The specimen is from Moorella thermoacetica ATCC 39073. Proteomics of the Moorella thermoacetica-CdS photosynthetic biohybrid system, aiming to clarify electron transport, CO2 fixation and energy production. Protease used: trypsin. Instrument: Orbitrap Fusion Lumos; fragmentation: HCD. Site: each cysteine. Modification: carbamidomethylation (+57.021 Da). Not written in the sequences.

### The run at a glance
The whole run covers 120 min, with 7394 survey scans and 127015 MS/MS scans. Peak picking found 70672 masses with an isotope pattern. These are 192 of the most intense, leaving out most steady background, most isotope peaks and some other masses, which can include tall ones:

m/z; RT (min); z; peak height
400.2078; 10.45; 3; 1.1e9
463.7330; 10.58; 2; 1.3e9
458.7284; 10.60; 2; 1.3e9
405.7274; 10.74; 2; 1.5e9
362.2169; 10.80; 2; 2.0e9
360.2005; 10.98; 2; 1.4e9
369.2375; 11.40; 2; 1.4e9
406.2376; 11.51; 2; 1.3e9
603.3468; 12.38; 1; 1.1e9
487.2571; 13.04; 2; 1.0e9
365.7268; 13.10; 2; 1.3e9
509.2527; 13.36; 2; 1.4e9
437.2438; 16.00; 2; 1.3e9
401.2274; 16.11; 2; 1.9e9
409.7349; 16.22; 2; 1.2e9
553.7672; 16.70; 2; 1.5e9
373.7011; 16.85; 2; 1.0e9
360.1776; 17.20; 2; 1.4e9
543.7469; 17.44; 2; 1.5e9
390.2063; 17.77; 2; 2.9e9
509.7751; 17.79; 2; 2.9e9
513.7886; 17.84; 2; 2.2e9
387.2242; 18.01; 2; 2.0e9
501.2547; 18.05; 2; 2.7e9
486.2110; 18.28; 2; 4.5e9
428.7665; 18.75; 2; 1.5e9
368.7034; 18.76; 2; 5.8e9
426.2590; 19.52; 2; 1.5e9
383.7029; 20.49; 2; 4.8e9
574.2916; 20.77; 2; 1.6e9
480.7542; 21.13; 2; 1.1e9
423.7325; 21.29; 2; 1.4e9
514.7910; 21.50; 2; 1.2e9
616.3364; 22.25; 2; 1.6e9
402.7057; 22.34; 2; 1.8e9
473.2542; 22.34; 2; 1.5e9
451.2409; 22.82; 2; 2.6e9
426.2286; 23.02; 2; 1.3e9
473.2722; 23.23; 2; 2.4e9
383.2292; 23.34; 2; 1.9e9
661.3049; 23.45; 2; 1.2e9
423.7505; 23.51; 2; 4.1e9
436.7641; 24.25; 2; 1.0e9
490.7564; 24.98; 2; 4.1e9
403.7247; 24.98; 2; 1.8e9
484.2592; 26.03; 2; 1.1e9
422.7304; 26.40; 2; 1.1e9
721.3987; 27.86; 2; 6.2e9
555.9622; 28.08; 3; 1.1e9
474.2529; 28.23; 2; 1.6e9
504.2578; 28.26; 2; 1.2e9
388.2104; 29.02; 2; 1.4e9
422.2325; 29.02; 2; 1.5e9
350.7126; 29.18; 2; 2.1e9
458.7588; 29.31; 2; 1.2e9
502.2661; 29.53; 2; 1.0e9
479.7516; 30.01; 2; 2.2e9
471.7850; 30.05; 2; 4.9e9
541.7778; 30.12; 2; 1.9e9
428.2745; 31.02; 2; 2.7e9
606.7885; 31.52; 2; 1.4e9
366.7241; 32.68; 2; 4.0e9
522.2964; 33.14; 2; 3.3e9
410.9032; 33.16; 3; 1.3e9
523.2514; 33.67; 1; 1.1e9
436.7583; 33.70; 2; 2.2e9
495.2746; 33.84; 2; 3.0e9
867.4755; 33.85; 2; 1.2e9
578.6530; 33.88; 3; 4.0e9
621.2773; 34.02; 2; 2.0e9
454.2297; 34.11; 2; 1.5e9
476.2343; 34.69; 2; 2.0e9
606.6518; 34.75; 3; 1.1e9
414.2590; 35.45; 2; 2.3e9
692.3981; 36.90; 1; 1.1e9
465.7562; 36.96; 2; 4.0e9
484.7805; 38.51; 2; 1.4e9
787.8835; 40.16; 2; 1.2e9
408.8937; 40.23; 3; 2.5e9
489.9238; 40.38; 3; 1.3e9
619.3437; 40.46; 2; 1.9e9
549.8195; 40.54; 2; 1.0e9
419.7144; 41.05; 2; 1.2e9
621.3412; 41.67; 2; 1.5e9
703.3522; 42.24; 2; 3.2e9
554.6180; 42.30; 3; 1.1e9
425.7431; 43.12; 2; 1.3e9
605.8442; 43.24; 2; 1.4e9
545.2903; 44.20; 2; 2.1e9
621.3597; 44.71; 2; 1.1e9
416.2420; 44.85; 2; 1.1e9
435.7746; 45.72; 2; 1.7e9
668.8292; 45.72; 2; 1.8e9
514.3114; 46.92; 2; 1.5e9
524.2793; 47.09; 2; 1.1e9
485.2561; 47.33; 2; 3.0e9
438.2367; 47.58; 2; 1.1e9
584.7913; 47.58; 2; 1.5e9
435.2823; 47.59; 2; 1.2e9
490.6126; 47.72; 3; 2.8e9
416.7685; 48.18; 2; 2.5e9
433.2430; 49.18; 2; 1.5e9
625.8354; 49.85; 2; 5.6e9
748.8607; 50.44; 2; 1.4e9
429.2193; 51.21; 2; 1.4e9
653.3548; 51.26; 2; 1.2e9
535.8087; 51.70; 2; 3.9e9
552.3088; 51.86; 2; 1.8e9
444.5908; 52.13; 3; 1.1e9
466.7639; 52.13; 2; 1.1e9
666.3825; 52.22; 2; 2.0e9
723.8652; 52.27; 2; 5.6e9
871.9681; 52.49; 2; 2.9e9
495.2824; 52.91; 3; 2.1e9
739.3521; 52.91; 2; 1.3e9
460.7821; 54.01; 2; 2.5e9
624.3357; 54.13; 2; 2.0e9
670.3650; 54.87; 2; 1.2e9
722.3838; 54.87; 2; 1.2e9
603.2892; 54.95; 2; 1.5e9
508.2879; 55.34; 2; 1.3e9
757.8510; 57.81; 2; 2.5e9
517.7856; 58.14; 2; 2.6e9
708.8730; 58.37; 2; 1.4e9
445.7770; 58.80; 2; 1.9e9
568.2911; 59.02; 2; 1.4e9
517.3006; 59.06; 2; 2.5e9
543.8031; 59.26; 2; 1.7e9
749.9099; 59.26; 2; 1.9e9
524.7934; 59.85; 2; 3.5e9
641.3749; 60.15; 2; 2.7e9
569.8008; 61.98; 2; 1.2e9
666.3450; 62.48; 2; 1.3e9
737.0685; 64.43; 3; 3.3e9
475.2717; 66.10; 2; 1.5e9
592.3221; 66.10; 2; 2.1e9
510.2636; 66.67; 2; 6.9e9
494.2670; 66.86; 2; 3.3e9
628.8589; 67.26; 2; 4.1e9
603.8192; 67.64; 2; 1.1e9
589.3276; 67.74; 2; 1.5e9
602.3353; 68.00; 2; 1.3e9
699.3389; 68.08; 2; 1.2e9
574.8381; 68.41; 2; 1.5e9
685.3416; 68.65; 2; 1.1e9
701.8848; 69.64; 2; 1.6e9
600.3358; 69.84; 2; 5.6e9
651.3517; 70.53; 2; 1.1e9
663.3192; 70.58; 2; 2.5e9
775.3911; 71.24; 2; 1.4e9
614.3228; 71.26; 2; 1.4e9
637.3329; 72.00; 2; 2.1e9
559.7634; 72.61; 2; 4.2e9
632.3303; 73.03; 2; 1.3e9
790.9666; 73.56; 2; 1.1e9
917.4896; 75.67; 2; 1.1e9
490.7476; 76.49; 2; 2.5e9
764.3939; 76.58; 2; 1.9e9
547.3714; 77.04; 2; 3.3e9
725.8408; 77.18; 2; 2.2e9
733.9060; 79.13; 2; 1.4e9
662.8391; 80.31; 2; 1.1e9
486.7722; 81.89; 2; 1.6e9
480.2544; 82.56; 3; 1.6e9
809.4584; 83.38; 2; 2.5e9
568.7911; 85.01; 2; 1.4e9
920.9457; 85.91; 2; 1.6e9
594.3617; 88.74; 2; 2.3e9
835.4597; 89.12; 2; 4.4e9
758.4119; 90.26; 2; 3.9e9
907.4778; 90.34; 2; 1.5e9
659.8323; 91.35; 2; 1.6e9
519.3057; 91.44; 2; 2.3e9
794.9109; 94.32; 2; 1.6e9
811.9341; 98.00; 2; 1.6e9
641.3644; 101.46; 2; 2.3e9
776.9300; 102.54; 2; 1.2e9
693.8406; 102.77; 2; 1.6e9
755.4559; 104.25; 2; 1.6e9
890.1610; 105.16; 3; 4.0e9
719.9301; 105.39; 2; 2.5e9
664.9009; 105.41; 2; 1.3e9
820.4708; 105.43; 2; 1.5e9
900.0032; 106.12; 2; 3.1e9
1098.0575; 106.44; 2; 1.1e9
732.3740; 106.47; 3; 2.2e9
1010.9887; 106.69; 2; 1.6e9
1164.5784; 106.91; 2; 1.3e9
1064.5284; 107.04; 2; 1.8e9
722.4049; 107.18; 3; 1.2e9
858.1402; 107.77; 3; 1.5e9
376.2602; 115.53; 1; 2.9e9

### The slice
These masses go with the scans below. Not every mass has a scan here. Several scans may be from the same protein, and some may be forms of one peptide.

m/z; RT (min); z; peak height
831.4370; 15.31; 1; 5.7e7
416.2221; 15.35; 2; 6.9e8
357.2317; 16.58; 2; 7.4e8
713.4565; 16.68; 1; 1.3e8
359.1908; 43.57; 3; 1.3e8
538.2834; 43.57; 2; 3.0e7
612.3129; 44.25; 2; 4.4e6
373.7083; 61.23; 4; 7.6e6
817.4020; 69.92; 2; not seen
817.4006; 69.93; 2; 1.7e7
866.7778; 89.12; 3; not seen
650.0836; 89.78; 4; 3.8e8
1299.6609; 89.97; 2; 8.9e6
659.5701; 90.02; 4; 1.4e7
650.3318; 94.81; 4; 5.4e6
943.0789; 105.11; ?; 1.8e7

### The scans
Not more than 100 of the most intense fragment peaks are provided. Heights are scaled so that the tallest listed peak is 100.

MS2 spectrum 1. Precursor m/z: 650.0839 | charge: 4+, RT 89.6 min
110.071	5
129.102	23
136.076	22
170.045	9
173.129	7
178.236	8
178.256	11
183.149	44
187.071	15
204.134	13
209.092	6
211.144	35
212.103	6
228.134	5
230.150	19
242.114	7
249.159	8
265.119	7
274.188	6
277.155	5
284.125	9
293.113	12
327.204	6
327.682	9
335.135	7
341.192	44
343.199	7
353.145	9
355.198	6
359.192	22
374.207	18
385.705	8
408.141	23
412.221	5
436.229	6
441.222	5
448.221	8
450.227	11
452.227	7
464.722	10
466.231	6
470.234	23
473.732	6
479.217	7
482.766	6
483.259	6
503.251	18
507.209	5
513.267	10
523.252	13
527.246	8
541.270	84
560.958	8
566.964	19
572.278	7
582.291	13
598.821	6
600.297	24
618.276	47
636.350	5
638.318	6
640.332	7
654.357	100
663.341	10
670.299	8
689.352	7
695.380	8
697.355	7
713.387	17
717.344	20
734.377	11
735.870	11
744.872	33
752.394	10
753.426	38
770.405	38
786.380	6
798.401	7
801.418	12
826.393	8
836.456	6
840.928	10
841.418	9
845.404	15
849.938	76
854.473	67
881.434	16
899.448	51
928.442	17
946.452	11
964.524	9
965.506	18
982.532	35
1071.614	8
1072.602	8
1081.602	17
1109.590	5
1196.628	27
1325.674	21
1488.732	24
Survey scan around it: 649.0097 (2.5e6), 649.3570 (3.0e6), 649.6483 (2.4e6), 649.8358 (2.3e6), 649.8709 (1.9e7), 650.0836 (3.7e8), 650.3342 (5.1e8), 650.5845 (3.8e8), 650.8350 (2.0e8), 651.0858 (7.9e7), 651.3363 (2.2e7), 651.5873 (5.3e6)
Assignment: TKEPGSLGEPLYEDVQTVLAEHGK
Conf.: very high, 99%
Could also be: nothing close
From: Pyruvate:ferredoxin oxidoreductase (Moth_0064, Q2RMD6)
Peak assignments: y6 at 654.36; y5 at 541.27; y15++ at 849.94; y8 at 854.47; b9 at 899.45; internal-PLYED at 618.28; internal-PL-CO at 183.15; y3 at 341.19; b8 at 770.41; y7 at 753.43; y9 at 982.53; internal-PL at 211.14; y13++ at 744.87; y11 at 1196.63; y13 at 1488.73; b6 at 600.30; y1-H2O at 129.10; y4 at 470.23; internal-YED at 408.14; b3 at 359.19; imm(Y) at 136.08; y12 at 1325.67; internal-PLYEDV at 717.34; b2 at 230.15; y15+++ at 566.96; internal-EPLY at 503.25; y9-NH3 at 965.51; internal-PLY at 374.21; y10 at 1081.60; b7 at 713.39; b9-H2O at 881.43; internal-GE at 187.07; b6-H2O at 582.29; y2 at 204.13; y14++ at 801.42; internal-YE at 293.11; b9++ at 450.23; y13-H2O++ at 735.87; b8-H2O at 752.39; y15-H2O++ at 840.93; y12++ at 663.34; b5 at 513.27; y15-NH3++ at 841.42; y9-H2O at 964.52; internal-EPG at 284.13; y6++ at 327.68; b8++ at 385.71; internal-LY-CO at 249.16; b7-H2O at 695.38; internal-PGS at 242.11; y4-H2O at 452.23; internal-YE-CO at 265.12; y9-NH3++ at 483.26; internal-KEP at 355.20; y11++ at 598.82; y8-H2O at 836.46; y9-H2O++ at 482.77; internal-VQ at 228.13; internal-LY at 277.16; internal-YEDV at 507.21; b9-H2O++ at 441.22; internal-KEPG at 412.22; b11 at 1109.59; imm(H) at 110.07; y6-H2O at 636.35

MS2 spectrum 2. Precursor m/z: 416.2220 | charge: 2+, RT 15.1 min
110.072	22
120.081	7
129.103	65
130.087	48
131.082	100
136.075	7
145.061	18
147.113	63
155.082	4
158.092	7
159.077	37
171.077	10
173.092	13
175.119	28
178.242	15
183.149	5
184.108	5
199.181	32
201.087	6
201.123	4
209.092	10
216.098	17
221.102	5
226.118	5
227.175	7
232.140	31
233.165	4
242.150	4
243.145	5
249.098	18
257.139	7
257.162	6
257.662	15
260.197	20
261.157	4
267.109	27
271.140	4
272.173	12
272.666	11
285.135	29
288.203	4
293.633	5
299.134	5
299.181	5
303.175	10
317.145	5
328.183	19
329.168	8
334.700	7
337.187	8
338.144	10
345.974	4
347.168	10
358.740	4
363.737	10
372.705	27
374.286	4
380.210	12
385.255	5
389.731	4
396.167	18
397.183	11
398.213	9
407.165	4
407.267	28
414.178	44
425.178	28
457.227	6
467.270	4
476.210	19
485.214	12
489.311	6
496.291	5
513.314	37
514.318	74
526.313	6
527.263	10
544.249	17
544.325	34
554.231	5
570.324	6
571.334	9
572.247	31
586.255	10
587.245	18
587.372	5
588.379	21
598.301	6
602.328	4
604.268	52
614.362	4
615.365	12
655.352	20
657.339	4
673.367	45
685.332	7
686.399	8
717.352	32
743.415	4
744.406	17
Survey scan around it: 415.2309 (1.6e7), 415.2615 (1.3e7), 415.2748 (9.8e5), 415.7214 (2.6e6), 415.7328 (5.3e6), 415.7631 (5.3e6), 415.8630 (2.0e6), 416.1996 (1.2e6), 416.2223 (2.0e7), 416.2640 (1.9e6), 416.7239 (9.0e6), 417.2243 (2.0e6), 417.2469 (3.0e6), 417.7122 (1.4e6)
Assignment: SAEHFLK
Conf.: very high, 99%
Could also be: nothing close
From: Pyruvate:ferredoxin oxidoreductase (Moth_0064, Q2RMD6)
Peak assignments: a2 at 131.08; y1-H2O at 129.10; y1 at 147.11; y1-NH3 at 130.09; y5 at 673.37; internal-EHF at 414.18; b2 at 159.08; y4 at 544.33; b5 at 572.25; y3 at 407.27; b4 at 425.18; y6++ at 372.71; imm(H) at 110.07; y5-H2O at 655.35; y2 at 260.20; y5-H2O++ at 328.18; internal-EHF-H2O at 396.17; y6 at 744.41; a5 at 544.25; internal-AEHF at 485.21; y4++ at 272.67; a4 at 397.18; internal-EHFL at 527.26; internal-AEH at 338.14; y5++ at 337.19; b6 at 685.33; imm(F) at 120.08; y4-H2O at 526.31; b5-H2O at 554.23; b4-H2O at 407.17; a6 at 657.34

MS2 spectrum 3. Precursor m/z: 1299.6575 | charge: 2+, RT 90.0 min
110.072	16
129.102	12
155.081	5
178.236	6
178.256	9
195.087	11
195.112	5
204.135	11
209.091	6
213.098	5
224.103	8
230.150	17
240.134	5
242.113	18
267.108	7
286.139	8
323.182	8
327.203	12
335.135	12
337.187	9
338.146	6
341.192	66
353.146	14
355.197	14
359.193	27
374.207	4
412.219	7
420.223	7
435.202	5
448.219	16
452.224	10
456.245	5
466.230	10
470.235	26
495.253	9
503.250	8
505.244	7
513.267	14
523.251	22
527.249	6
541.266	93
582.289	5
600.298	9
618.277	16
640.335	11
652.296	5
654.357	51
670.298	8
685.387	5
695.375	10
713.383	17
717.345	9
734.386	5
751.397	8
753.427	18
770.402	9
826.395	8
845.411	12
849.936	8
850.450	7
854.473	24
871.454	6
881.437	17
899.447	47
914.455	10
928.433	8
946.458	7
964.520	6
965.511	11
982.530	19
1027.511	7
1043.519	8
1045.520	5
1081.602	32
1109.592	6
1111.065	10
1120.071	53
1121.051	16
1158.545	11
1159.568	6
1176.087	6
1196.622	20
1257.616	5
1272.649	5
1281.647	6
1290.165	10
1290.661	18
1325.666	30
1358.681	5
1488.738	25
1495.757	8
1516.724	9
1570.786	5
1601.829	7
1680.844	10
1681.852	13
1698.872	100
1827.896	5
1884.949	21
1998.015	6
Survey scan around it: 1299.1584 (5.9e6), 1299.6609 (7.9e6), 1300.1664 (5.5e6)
Assignment: TKEPGSLGEPLYEDVQTVLAEHGK isolated at M+1
Conf.: very high, 99%
Could also be: nothing close
From: Pyruvate:ferredoxin oxidoreductase (Moth_0064, Q2RMD6)
Peak assignments: y15 at 1698.87; y5 at 541.27; y3 at 341.19; y21++ at 1120.07; y6 at 654.36; b9 at 899.45; y10 at 1081.60; y12 at 1325.67; b3 at 359.19; y4 at 470.24; y13 at 1488.74; y8 at 854.47; y17 at 1884.95; y11 at 1196.62; y9 at 982.53; internal-PGS at 242.11; y7 at 753.43; precursor-NH3++ at 1290.66; b9-H2O at 881.44; b2 at 230.15; b7 at 713.38; imm(H) at 110.07; internal-PLYED at 618.28; b5 at 513.27; internal-KEP at 355.20; y15-NH3 at 1681.85; y1-H2O at 129.10; y9-NH3 at 965.51; y2 at 204.14; internal-HG at 195.09; y16++ at 914.46; b7-H2O at 695.38; y4-H2O at 452.22; precursor-H2O++ at 1290.17; y15-H2O at 1680.84; y21-H2O++ at 1111.07; b8 at 770.40; internal-PLYEDV at 717.35; internal-KEP-H2O at 337.19; b6 at 600.30; b14 at 1516.72; b5-H2O at 495.25; y15++ at 849.94; y3-H2O at 323.18; internal-PGS-H2O at 224.10; internal-EPLY at 503.25; internal-EH at 267.11; internal-KEPG at 412.22; y14 at 1601.83; y22-NH3++ at 1176.09; a9 at 871.45; y18 at 1998.02; b11 at 1109.59; internal-AEH at 338.15; y9-H2O at 964.52; b12 at 1272.65; a7 at 685.39; y16 at 1827.90; internal-PG at 155.08; b6-H2O at 582.29; b4 at 456.25; internal-PLY at 374.21

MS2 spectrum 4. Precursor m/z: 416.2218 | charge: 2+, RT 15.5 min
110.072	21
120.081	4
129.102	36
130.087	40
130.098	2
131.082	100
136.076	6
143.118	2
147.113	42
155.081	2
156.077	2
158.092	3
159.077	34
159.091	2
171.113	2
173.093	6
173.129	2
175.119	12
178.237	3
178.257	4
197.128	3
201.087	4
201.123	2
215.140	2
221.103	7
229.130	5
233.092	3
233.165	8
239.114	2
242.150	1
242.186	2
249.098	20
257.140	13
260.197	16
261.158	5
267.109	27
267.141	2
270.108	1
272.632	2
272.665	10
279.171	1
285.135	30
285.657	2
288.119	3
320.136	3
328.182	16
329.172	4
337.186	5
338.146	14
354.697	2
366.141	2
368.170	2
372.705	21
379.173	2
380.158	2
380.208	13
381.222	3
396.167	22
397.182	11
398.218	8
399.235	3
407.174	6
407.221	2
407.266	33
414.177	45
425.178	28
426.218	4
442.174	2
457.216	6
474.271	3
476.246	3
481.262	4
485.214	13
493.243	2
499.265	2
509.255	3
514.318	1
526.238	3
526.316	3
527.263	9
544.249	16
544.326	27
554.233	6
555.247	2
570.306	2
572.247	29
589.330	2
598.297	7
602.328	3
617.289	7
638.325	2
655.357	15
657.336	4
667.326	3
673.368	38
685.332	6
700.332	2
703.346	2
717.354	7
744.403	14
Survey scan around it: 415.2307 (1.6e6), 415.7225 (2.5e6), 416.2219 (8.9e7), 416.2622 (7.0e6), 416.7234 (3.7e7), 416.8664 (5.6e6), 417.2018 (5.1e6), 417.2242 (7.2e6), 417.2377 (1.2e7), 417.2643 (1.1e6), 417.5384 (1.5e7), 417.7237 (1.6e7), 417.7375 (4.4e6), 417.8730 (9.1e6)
The same precursor as scan 2 and at about the same time. Shared peaks include that scan's y2, y3, y4, y4++, y5, y5++, y6 and y6++.
Assignment: SAEHFLK
Conf.: very high, 99%
Could also be: nothing close
From: Pyruvate:ferredoxin oxidoreductase (Moth_0064, Q2RMD6)
Peak assignments: a2 at 131.08; internal-EHF at 414.18; y1 at 147.11; y1-NH3 at 130.09; y5 at 673.37; y1-H2O at 129.10; b2 at 159.08; y3 at 407.27; internal-HF at 285.14; b5 at 572.25; b4 at 425.18; y4 at 544.33; internal-EH at 267.11; internal-EHF-H2O at 396.17; y6++ at 372.71; imm(H) at 110.07; internal-EH-H2O at 249.10; y5-H2O++ at 328.18; a5 at 544.25; y2 at 260.20; y5-H2O at 655.36; y6 at 744.40; internal-AEH at 338.15; internal-AEHF at 485.21; internal-HF-CO at 257.14; a4 at 397.18; y4++ at 272.67; internal-EHFL at 527.26; internal-HFL at 398.22; internal-FL-CO at 233.17; b6 at 685.33; internal-AE-CO at 173.09; b5-H2O at 554.23; y5++ at 337.19; internal-FL at 261.16; imm(F) at 120.08; a6 at 657.34; internal-AE at 201.09; y4-H2O at 526.32; internal-AEH-H2O at 320.14; b6-H2O at 667.33; b3 at 288.12; internal-EH-CO at 239.11; y2-H2O at 242.19; precursor-H2O++ at 407.22; b3-H2O at 270.11

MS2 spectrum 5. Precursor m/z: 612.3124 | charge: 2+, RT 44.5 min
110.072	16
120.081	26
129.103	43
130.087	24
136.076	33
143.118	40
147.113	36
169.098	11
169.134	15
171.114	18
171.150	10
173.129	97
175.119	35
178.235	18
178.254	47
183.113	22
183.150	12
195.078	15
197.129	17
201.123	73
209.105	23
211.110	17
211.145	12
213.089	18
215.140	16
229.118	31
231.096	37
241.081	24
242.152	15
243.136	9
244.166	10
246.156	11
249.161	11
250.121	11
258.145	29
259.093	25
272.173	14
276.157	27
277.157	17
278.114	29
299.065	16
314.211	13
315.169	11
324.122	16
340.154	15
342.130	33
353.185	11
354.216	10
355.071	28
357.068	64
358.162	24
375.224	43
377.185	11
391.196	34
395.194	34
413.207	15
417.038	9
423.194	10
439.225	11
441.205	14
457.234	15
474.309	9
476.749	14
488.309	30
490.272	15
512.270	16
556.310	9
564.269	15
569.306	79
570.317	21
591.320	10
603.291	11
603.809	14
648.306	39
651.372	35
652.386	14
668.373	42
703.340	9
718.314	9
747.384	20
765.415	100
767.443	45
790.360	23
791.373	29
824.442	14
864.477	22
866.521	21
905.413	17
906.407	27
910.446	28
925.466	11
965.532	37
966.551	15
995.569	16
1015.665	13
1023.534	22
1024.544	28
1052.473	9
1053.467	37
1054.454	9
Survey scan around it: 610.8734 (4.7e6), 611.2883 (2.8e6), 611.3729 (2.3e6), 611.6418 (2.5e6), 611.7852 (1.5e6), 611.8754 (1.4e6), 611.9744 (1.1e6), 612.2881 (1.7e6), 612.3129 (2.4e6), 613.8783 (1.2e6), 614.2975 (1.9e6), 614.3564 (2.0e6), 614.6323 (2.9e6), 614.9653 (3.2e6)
Assignment: EETVNYLVEK
Conf.: very high, 99%
Could also be: nothing close
From: Pyruvate:ferredoxin oxidoreductase (Moth_0064, Q2RMD6)
Peak assignments: y6 at 765.42; y1-H2O at 129.10; y3 at 375.22; a2 at 231.10; y8 at 965.53; y1 at 147.11; y5 at 651.37; internal-NYL at 391.20; b3-H2O at 342.13; imm(Y) at 136.08; y4 at 488.31; y2-H2O at 258.15; y2 at 276.16; b2 at 259.09; b2-H2O at 241.08; y1-NH3 at 130.09; y7 at 864.48; internal-TVN at 315.17; internal-VNY at 377.19

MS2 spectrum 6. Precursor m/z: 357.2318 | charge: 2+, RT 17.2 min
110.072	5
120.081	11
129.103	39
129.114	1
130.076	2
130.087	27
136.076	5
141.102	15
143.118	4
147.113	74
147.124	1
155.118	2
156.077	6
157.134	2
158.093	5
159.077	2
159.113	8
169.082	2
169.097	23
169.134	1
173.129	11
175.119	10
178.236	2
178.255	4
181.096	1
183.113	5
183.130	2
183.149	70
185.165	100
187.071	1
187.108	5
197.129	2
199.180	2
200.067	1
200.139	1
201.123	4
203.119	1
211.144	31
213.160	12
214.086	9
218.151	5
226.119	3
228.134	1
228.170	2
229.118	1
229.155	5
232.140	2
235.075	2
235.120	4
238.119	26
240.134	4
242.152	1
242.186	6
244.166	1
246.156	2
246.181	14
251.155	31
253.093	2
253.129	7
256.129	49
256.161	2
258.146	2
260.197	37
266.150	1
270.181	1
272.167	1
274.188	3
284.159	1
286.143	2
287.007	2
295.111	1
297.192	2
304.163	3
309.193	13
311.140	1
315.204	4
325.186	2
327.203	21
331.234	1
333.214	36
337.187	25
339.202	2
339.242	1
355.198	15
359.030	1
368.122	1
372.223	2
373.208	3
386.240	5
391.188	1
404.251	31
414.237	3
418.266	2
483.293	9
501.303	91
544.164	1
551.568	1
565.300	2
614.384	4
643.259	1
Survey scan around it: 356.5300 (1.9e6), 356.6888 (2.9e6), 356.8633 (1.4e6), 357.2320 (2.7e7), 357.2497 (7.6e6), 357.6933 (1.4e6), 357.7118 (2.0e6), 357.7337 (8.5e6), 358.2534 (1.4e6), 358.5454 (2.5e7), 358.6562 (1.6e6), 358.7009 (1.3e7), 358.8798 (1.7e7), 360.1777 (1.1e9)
Assignment: VLPASVK
Conf.: very high, 99%
Could also be: nothing close
From: Pyruvate:ferredoxin oxidoreductase (Moth_0064, Q2RMD6)
Peak assignments: a2 at 185.17; y5 at 501.30; y1 at 147.11; internal-LP-CO at 183.15; internal-PAS at 256.13; y1-H2O at 129.10; y3 at 333.21; y4 at 404.25; internal-LP at 211.14; y5++ at 251.16; y1-NH3 at 130.09; internal-PAS-H2O at 238.12; internal-PA at 169.10; internal-PASV at 355.20; internal-PA-CO at 141.10; y2 at 246.18; b2 at 213.16; y5-H2O at 483.29; internal-SV-CO at 159.11; y4-H2O at 386.24; internal-SV at 187.11; y2-NH3 at 229.16; internal-ASV-H2O at 240.13; y6 at 614.38; y3-H2O at 315.20; y2-H2O at 228.17; internal-AS at 159.08; internal-ASV at 258.15; y5-H2O++ at 242.15

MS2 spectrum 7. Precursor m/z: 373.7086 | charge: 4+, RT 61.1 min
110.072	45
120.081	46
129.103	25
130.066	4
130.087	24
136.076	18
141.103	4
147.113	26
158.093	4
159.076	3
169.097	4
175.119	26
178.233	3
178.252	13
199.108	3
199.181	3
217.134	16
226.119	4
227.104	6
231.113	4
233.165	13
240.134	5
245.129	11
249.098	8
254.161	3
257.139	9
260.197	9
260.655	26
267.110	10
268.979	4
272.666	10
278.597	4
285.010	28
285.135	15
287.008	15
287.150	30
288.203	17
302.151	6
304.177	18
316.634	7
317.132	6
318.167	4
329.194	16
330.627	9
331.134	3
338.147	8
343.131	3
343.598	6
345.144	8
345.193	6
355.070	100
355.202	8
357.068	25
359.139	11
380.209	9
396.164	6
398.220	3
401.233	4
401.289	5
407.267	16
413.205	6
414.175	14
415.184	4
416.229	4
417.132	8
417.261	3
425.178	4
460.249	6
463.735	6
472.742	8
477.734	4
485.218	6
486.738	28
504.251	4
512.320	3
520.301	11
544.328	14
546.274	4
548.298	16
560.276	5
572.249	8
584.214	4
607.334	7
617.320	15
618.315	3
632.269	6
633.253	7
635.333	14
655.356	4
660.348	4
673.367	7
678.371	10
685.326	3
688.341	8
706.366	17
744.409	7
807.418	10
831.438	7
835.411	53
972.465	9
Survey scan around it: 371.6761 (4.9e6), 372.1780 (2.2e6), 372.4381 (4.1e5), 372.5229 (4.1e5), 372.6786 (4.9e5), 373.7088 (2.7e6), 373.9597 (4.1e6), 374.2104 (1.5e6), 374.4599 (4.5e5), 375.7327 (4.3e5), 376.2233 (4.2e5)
Against scan 2, this peptide measures about 660.38 Da heavier. Shared peaks include that scan's y1, y2, y3, y4, y4++, y5 and y6.
Assignment: LFRPFSAEHFLK
Conf.: very high, 99%
Could also be: nothing close
From: Pyruvate:ferredoxin oxidoreductase (Moth_0064, Q2RMD6)
Peak assignments: imm(F) at 120.08; imm(H) at 110.07; y1 at 147.11; y1-H2O at 129.10; y1-NH3 at 130.09; y3 at 407.27; internal-FRPF at 548.30; internal-EHF at 414.18; y4 at 544.33; a2 at 233.17; y4++ at 272.67; y2 at 260.20; internal-AEH at 338.15; y7 at 831.44; y6 at 744.41; y5 at 673.37; y10-H2O++ at 607.33; internal-EHF-H2O at 396.16; y11+++ at 460.25; internal-AEHF at 485.22; internal-FRP at 401.23; y5-H2O at 655.36; y7++ at 416.23; internal-SAEH at 425.18; b3 at 417.26; internal-HFL at 398.22

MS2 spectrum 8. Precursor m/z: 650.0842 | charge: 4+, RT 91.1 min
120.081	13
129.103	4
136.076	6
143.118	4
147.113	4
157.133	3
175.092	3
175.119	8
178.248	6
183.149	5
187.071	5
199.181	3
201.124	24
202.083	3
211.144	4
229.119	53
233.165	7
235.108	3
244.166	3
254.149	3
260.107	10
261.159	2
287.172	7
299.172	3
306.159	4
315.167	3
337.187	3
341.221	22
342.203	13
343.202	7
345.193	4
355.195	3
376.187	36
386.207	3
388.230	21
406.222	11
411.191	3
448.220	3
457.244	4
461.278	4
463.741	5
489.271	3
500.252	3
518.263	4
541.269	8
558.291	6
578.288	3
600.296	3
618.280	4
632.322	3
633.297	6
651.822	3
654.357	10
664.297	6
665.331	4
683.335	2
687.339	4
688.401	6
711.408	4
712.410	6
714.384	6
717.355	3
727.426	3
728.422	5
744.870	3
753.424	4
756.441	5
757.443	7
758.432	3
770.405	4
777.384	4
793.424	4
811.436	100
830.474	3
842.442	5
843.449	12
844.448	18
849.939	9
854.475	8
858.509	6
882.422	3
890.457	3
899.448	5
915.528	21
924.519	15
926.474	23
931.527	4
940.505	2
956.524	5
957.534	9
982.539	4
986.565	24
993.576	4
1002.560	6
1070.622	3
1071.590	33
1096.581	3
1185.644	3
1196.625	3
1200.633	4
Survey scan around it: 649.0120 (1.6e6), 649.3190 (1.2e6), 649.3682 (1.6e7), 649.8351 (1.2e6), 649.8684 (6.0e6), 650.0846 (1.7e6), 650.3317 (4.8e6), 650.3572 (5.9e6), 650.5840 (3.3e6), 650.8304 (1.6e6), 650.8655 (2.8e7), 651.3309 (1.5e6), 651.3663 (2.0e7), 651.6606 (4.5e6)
The same precursor as scan 1. The peaks in common include that scan's y5, y6, y7, y8, y9, y11, y13++ and y15++.
Assignment: TKEPGSLGEPLYEDVQTVLAEHGK
Conf.: high, 90%
Could also be: nothing close
From: Pyruvate:ferredoxin oxidoreductase (Moth_0064, Q2RMD6)
Peak assignments: y6 at 654.36; y15++ at 849.94; y5 at 541.27; y8 at 854.48; imm(Y) at 136.08; b9 at 899.45; y7 at 753.42; y1-H2O at 129.10; y1 at 147.11; y9 at 982.54; b8 at 770.41; y13++ at 744.87; b9-NH3 at 882.42; y11 at 1196.63; b6 at 600.30
Another precursor seems to contribute: LDLLMEIQPPK, charge 2, m/z 648.87; its peaks: b2 at 229.12; y2 at 244.17; y3 at 341.22; b3 at 342.20; y6 at 711.41; y7 at 842.44

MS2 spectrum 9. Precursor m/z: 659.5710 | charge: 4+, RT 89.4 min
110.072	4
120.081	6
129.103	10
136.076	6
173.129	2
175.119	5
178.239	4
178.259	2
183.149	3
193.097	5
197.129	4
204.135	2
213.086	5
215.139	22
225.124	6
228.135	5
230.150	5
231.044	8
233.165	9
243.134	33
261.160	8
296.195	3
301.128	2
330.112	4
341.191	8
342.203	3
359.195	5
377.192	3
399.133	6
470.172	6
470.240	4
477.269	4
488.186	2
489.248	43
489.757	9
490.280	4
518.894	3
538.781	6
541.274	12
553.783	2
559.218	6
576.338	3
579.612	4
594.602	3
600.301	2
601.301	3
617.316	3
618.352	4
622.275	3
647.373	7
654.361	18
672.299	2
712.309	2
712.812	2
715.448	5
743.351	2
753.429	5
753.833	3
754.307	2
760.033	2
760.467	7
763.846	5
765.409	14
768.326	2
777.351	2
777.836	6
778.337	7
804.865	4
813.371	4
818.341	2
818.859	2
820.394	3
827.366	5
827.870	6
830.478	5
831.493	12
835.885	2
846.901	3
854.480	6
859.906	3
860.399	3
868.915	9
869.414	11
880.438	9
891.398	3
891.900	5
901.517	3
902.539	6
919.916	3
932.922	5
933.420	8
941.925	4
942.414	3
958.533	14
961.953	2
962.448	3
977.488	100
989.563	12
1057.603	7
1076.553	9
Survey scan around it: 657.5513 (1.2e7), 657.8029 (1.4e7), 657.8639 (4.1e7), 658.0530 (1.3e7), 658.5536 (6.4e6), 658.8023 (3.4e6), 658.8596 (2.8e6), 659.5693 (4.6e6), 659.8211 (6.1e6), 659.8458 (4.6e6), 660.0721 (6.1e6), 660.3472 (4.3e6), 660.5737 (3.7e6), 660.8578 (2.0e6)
Against scan 8, the neutral mass is about 37.95 Da heavier. Recurring here: scan 8's b6, y5, y6, y7 and y8. Shifted by that mass, divided by the ion's charge: that scan's y13++ to 763.85, y15++ to 868.92.
Assignment: TKEPGSLGEPLYEDVQTVLAEHGK + a calcium ion in place of two protons (+37.947 Da) (site open)
Conf.: high, 90%
Could also be: nothing close
From: Pyruvate:ferredoxin oxidoreductase (Moth_0064, Q2RMD6)
Peak assignments: y6 at 654.36; y5 at 541.27; y15++ iso1 at 869.41; y1-H2O at 129.10; y15++ at 868.92; b10-H2O++ at 489.76; y3 at 341.19; b17-H2O++ iso1 at 933.42; b14++ iso1 at 778.34; b14++ at 777.84; y8 at 854.48; b15++ iso1 at 827.87; imm(Y) at 136.08; y13++ at 763.85; y7 at 753.43; b16++ iso1 at 891.90; b17-H2O++ at 932.92; b15++ at 827.37; b2 at 230.15; b3 at 359.20; imm(H) at 110.07; y15+++ at 579.61; b17++ at 941.93; y4 at 470.24; b16++ at 891.40; y17++ iso1 at 962.45; y15-NH3++ at 860.40; y14++ at 820.39; y15-H2O++ at 859.91; b8-NH3++ at 377.19; y17++ at 961.95; b15-NH3++ at 818.86; y2 at 204.14; b6 at 600.30

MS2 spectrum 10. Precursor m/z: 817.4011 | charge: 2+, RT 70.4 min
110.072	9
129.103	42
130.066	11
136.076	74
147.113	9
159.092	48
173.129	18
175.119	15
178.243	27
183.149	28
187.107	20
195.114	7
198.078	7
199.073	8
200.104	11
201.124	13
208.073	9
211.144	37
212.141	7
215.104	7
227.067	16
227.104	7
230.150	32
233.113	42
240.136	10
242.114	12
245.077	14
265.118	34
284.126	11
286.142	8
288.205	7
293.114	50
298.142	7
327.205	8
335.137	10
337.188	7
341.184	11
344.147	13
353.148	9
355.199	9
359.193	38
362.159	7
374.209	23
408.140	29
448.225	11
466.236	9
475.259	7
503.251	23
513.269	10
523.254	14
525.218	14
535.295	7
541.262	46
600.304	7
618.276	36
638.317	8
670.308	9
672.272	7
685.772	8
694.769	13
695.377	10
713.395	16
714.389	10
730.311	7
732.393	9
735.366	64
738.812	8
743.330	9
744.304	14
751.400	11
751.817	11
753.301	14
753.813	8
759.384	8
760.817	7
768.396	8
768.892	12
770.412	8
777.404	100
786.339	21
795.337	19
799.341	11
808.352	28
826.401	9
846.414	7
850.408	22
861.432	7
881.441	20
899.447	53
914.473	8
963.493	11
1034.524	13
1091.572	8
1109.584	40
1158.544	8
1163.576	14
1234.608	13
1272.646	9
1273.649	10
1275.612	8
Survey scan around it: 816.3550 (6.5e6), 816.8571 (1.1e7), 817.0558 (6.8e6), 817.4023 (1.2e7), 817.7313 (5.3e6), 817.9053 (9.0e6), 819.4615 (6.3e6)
Compared with scan 1, the neutral mass is about 963.52 Da lighter. Shared peaks include scan 1's b2, b3, b5, b6, b7, b8, b9 and b11. Moved by the same mass: that scan's y11 to 233.11 (y2 here), y12 to 362.16 (y3 here), y13 to 525.22 (y4 here).
Assignment: TKEPGSLGEPLYEDV
Conf.: very high, 99%
Could also be: nothing close
From: Pyruvate:ferredoxin oxidoreductase (Moth_0064, Q2RMD6)
Peak assignments: imm(Y) at 136.08; y6 at 735.37; b9 at 899.45; internal-PGSLGE at 541.26; y2 at 233.11; b11 at 1109.58; b3 at 359.19; internal-PLYED at 618.28; b2 at 230.15; internal-YED at 408.14; internal-EPLY at 503.25; internal-PLY at 374.21; b9-H2O at 881.44; b7 at 713.40; y4 at 525.22; y3-H2O at 344.15; y9 at 1034.52; internal-PGS at 242.11; b3-H2O at 341.18; internal-EPG at 284.13; b5 at 513.27; b7-H2O at 695.38; b12 iso1 at 1273.65; internal-KEP at 355.20; b12 at 1272.65; y12 at 1275.61; b8 at 770.41; b11-H2O at 1091.57; y3 at 362.16; internal-KEP-H2O at 337.19; b2-H2O at 212.14; b6 at 600.30; y2-H2O at 215.10

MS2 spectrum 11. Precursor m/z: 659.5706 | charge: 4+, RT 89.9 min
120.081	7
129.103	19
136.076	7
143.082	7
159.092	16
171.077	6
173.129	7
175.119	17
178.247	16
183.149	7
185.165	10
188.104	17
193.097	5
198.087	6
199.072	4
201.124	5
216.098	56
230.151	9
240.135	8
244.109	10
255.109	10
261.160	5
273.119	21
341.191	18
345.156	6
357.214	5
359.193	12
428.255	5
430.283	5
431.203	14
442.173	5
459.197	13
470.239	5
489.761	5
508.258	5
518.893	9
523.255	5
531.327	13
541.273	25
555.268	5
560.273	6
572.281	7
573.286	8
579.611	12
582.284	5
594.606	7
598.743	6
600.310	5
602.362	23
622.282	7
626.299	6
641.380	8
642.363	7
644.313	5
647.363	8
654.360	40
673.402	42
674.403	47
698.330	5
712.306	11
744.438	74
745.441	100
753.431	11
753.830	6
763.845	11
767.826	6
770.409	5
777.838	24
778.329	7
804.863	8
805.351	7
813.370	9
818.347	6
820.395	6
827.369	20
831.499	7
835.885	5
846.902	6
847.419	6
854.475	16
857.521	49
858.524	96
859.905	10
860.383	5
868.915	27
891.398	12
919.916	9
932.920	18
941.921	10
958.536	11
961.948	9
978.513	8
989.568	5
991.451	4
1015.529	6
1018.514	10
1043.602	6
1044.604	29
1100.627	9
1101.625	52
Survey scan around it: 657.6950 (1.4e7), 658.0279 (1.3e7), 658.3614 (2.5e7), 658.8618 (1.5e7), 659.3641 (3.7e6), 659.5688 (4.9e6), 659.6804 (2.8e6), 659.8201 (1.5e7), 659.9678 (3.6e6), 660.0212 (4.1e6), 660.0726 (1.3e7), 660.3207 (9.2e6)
Same precursor as scan 9 and at about the same time. Recurring here: that scan's y6, y7, y8, y13++, y14++, y15++, y15+++ and y17++.
Assignment: TKEPGSLGEPLYEDVQTVLAEHGK and a calcium ion in place of two protons (+37.947 Da), position not fixed by the fragments
Conf.: high, 90%
Could also be: nothing close
From: Pyruvate:ferredoxin oxidoreductase (Moth_0064, Q2RMD6)
Peak assignments: y6 at 654.36; y15++ at 868.92; y5 at 541.27; b14++ at 777.84; b15++ at 827.37; y1-H2O at 129.10; y3 at 341.19; b17-H2O++ at 932.92; y8 at 854.48; b16++ at 891.40; y15+++ at 579.61; b3 at 359.19; y7 at 753.43; y13++ at 763.85; y15-H2O++ at 859.91; b17++ at 941.92; b2 at 230.15; y17++ at 961.95; imm(Y) at 136.08; y14++ at 820.40; b6 at 600.31; y4 at 470.24; b8 at 770.41; y5-H2O at 523.26; b6-H2O at 582.28; b18++ at 991.45

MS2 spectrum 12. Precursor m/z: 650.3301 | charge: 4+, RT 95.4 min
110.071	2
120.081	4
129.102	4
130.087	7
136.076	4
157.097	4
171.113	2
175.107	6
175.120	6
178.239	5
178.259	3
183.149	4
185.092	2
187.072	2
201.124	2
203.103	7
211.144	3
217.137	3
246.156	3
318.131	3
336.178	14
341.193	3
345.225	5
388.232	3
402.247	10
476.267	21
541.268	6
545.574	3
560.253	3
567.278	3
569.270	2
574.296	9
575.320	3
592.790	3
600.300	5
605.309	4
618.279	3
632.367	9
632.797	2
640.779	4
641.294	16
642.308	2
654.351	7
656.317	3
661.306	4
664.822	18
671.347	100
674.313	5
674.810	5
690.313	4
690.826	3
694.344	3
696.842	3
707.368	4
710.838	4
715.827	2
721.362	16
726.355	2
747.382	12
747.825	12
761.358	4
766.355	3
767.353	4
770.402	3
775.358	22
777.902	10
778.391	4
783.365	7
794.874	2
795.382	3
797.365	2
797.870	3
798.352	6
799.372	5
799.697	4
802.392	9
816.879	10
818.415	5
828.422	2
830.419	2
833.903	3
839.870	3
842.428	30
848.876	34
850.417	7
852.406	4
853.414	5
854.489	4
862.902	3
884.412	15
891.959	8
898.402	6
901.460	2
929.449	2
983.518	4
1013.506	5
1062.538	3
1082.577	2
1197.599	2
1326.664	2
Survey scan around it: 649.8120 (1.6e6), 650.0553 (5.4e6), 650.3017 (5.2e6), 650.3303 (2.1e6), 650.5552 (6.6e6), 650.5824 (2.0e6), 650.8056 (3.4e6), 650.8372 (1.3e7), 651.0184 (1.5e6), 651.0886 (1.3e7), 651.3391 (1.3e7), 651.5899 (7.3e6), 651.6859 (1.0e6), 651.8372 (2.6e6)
Against scan 8, the neutral mass is about 0.98 Da heavier. Recurring here: that scan's b6, b8, y5, y6 and y8. Shifted by that mass, divided by the ion's charge: that scan's y9 to 983.52, y11 to 1197.60, y15++ to 850.42.
Assignment: TKEPGSLGEPLYEDVQ[Deamidated]TVLAEHGK
Conf.: high, 85%
Could also be: nothing close
From: Pyruvate:ferredoxin oxidoreductase (Moth_0064, Q2RMD6)
Peak assignments: y21+++ at 747.38; y1-NH3 at 130.09; y6 at 654.35; y15++ at 850.42; y5 at 541.27; b6 at 600.30; imm(Y) at 136.08; y9 at 983.52; y1-H2O at 129.10; y8 at 854.49; y3 at 341.19; b8 at 770.40; imm(H) at 110.07; y12 at 1326.66; y10 at 1082.58; y11 at 1197.60

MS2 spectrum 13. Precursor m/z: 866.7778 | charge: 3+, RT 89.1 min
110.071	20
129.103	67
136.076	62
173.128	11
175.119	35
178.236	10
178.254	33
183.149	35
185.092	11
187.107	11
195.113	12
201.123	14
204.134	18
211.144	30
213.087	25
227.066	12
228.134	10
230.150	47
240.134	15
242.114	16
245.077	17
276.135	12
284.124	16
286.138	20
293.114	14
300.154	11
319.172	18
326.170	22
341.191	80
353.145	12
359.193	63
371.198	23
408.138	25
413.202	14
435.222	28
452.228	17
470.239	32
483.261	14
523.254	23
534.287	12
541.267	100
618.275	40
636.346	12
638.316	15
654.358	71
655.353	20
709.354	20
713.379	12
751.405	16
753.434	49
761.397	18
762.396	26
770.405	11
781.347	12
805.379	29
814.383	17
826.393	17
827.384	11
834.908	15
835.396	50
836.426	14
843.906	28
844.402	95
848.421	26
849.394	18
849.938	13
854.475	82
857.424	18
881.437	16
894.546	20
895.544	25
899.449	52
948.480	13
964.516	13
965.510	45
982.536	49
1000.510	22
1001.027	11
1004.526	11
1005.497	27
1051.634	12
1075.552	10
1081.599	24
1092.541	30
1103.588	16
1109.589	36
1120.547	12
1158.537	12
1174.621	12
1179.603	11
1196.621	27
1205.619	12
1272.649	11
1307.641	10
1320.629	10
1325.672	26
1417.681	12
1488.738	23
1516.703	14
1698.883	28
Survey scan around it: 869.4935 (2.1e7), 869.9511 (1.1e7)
Assignment: TKEPGSLGEPLYEDVQTVLAEHGK isolated at M+1
Conf.: very high, 99%
Could also be: nothing close
From: Pyruvate:ferredoxin oxidoreductase (Moth_0064, Q2RMD6)
Peak assignments: y5 at 541.27; y8 at 854.48; y3 at 341.19; y6 at 654.36; y1-H2O at 129.10; b3 at 359.19; imm(Y) at 136.08; b9 at 899.45; y9 at 982.54; y7 at 753.43; b2 at 230.15; y9-NH3 at 965.51; internal-PLYED at 618.28; b11 at 1109.59; internal-PL-CO at 183.15; y4 at 470.24; internal-PL at 211.14; y15 at 1698.88; y11 at 1196.62; y12 at 1325.67; internal-YED at 408.14; y10 at 1081.60; y13 at 1488.74; imm(H) at 110.07; y2 at 204.13; y6-NH3++ at 319.17; internal-ED at 245.08; y4-H2O at 452.23; internal-PGS at 242.11; internal-EPG at 284.12; b9-H2O at 881.44; y9-NH3++ at 483.26; b14 at 1516.70; internal-SL at 201.12; internal-YE at 293.11; y15++ at 849.94; y9-H2O at 964.52; y6-H2O at 636.35; b7 at 713.38; internal-ED-H2O at 227.07; b21-NH3++ at 1120.55; internal-SL-CO at 173.13; b12 at 1272.65; b8 at 770.41; y11-NH3 at 1179.60; internal-LGE at 300.15; y2-NH3 at 187.11; internal-VQ at 228.13

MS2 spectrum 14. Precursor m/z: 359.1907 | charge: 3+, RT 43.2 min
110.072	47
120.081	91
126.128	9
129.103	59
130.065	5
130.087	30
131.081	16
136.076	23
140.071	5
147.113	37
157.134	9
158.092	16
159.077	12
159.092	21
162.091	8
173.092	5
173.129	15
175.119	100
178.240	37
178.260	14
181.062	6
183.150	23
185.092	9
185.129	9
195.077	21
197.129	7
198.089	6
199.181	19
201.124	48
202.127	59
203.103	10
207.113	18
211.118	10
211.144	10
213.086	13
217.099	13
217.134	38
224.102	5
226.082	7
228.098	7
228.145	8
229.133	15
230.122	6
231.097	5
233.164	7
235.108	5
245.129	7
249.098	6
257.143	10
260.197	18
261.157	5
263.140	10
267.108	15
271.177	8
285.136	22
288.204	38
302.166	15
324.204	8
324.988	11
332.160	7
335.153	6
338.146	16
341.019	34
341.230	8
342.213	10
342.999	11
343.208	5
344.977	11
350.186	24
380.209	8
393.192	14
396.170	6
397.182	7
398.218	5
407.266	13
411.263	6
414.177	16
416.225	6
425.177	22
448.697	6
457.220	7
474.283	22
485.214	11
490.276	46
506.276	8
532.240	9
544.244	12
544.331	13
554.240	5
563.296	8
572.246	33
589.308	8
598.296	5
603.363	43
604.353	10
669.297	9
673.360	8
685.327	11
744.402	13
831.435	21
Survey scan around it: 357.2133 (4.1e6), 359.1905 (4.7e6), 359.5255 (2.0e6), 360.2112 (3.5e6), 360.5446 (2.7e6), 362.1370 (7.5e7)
Against scan 2, this peptide measures about 244.12 Da heavier. Recurring here: scan 2's y1, y2, y3, y4, y5 and y6. Shifted by that mass: scan 2's b4 to 669.30 (b6 here).
Assignment: PFSAEHFLK
Conf.: high, 95%
Could also be: nothing close
From: Pyruvate:ferredoxin oxidoreductase (Moth_0064, Q2RMD6)
Peak assignments: imm(F) at 120.08; y1-H2O at 129.10; imm(H) at 110.07; a2 at 217.13; y1 at 147.11; y1-NH3 at 130.09; internal-SAEH at 425.18; y7 at 831.44; y2 at 260.20; internal-AEH at 338.15; internal-EHF at 414.18; y3 at 407.27; y6 at 744.40; y4 at 544.33; internal-AEHF at 485.21; b6 at 669.30; b5 at 532.24; y5 at 673.36; b2 at 245.13; b3 at 332.16; b6++ at 335.15; internal-EHF-H2O at 396.17; y7++ at 416.23; internal-HFL at 398.22

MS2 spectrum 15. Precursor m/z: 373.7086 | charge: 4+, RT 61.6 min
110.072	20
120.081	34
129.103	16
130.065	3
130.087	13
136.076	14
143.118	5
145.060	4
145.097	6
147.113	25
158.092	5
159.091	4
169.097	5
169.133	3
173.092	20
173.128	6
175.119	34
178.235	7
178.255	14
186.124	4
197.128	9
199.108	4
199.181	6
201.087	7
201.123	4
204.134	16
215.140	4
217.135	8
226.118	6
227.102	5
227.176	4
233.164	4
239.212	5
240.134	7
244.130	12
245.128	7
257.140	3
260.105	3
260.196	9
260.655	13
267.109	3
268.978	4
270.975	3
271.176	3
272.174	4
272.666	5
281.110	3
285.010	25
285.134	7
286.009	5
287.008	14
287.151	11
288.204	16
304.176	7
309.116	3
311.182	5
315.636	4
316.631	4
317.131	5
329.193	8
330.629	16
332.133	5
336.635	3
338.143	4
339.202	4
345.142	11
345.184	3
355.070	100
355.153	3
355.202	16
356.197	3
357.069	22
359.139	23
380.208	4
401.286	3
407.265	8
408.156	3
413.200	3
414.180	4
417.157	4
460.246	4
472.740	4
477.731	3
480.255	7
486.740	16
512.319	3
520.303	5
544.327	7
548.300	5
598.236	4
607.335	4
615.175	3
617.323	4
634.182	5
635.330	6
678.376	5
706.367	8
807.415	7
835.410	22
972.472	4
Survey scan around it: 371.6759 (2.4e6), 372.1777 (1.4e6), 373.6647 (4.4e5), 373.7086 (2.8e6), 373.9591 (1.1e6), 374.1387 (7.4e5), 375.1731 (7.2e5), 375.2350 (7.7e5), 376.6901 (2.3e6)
The same precursor as scan 7 and at about the same time. Shared peaks include that scan's y1, y2, y3, y4, y4++ and y11+++.
Assignment: LFRPFSAEHFLK
Conf.: high, 90%
Could also be: nothing close
From: Pyruvate:ferredoxin oxidoreductase (Moth_0064, Q2RMD6)
Peak assignments: imm(F) at 120.08; y1 at 147.11; imm(H) at 110.07; y1-H2O at 129.10; y3++ at 204.13; y1-NH3 at 130.09; y2 at 260.20; y3 at 407.27; y4 at 544.33; y4++ at 272.67; a2 at 233.16; y10-H2O++ at 607.34; y11+++ at 460.25

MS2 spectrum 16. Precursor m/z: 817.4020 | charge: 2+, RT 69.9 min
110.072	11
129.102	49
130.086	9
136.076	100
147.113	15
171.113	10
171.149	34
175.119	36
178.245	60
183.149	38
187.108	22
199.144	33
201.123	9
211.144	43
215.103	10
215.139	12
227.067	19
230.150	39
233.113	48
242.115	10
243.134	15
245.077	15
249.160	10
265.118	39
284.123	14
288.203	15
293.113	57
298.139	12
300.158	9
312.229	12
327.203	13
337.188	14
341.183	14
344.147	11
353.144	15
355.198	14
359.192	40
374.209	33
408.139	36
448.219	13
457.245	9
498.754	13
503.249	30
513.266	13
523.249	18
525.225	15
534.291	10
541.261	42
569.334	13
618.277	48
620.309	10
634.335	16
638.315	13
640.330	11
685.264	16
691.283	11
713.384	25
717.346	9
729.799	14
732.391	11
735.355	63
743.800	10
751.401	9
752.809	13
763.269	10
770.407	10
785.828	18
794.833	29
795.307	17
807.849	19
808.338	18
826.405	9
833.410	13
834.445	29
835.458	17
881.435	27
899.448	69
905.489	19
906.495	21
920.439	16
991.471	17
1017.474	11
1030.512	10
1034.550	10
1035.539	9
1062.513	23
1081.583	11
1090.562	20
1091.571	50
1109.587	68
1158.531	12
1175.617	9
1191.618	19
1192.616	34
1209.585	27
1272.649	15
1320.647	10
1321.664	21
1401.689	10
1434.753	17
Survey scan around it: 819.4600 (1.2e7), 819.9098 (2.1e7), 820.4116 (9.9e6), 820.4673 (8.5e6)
Same precursor as scan 10 and at about the same time. Recurring here: that scan's b7, b8, b9, b11, b12, y2, y4 and y6.
Assignment: TKEPGSLGEPLYEDV
Conf.: very high, 99%
Could also be: nothing close
From: Pyruvate:ferredoxin oxidoreductase (Moth_0064, Q2RMD6)
Peak assignments: imm(Y) at 136.08; b9 at 899.45; b11 at 1109.59; y6 at 735.36; b11-H2O at 1091.57; y2 at 233.11; internal-PLYED at 618.28; internal-PGSLGE at 541.26; b3 at 359.19; b2 at 230.15; internal-YED at 408.14; internal-PLY at 374.21; internal-EPLY at 503.25; b9-H2O at 881.44; b7 at 713.38; y4 at 525.23; b12 at 1272.65; internal-KEP-H2O at 337.19; internal-KEP at 355.20; b3-H2O at 341.18; internal-EPG at 284.12; b5 at 513.27; b10++ at 498.75; y3-H2O at 344.15; b13 at 1401.69; internal-PGS at 242.12; b8 at 770.41; y2-H2O at 215.10; y6-H2O at 717.35; internal-LGE at 300.16

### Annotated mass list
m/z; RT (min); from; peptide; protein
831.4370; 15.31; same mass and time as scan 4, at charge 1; SAEHFLK; Moth_0064
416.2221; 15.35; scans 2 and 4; SAEHFLK; Moth_0064
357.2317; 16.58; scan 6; VLPASVK; Moth_0064
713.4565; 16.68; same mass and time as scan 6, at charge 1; VLPASVK; Moth_0064
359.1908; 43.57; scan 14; PFSAEHFLK; Moth_0064
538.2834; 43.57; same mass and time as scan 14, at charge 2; PFSAEHFLK; Moth_0064
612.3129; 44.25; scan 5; EETVNYLVEK; Moth_0064
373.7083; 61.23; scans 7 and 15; LFRPFSAEHFLK; Moth_0064
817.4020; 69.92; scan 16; TKEPGSLGEPLYEDV; Moth_0064
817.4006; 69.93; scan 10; TKEPGSLGEPLYEDV; Moth_0064
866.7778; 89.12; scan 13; TKEPGSLGEPLYEDVQTVLAEHGK isolated at M+1; Moth_0064
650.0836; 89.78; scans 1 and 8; TKEPGSLGEPLYEDVQTVLAEHGK; Moth_0064
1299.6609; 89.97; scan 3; TKEPGSLGEPLYEDVQTVLAEHGK isolated at M+1; Moth_0064
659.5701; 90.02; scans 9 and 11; TKEPGSLGEPLYEDVQTVLAEHGK with a calcium ion in place of two protons (+37.947 Da); the site is not settled; Moth_0064
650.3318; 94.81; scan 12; TKEPGSLGEPLYEDVQ[Deamidated]TVLAEHGK; Moth_0064
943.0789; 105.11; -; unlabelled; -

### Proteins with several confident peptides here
- Scans 1, 2, 3, 4, 5, 6, 7, 8, 9, 10, 11, 12, 13, 14, 15 and 16: 7 peptides of Pyruvate:ferredoxin oxidoreductase (Moth_0064, Q2RMD6). These scans cover residues 282-291, 302-320 and 328-351 of its 1171 residues.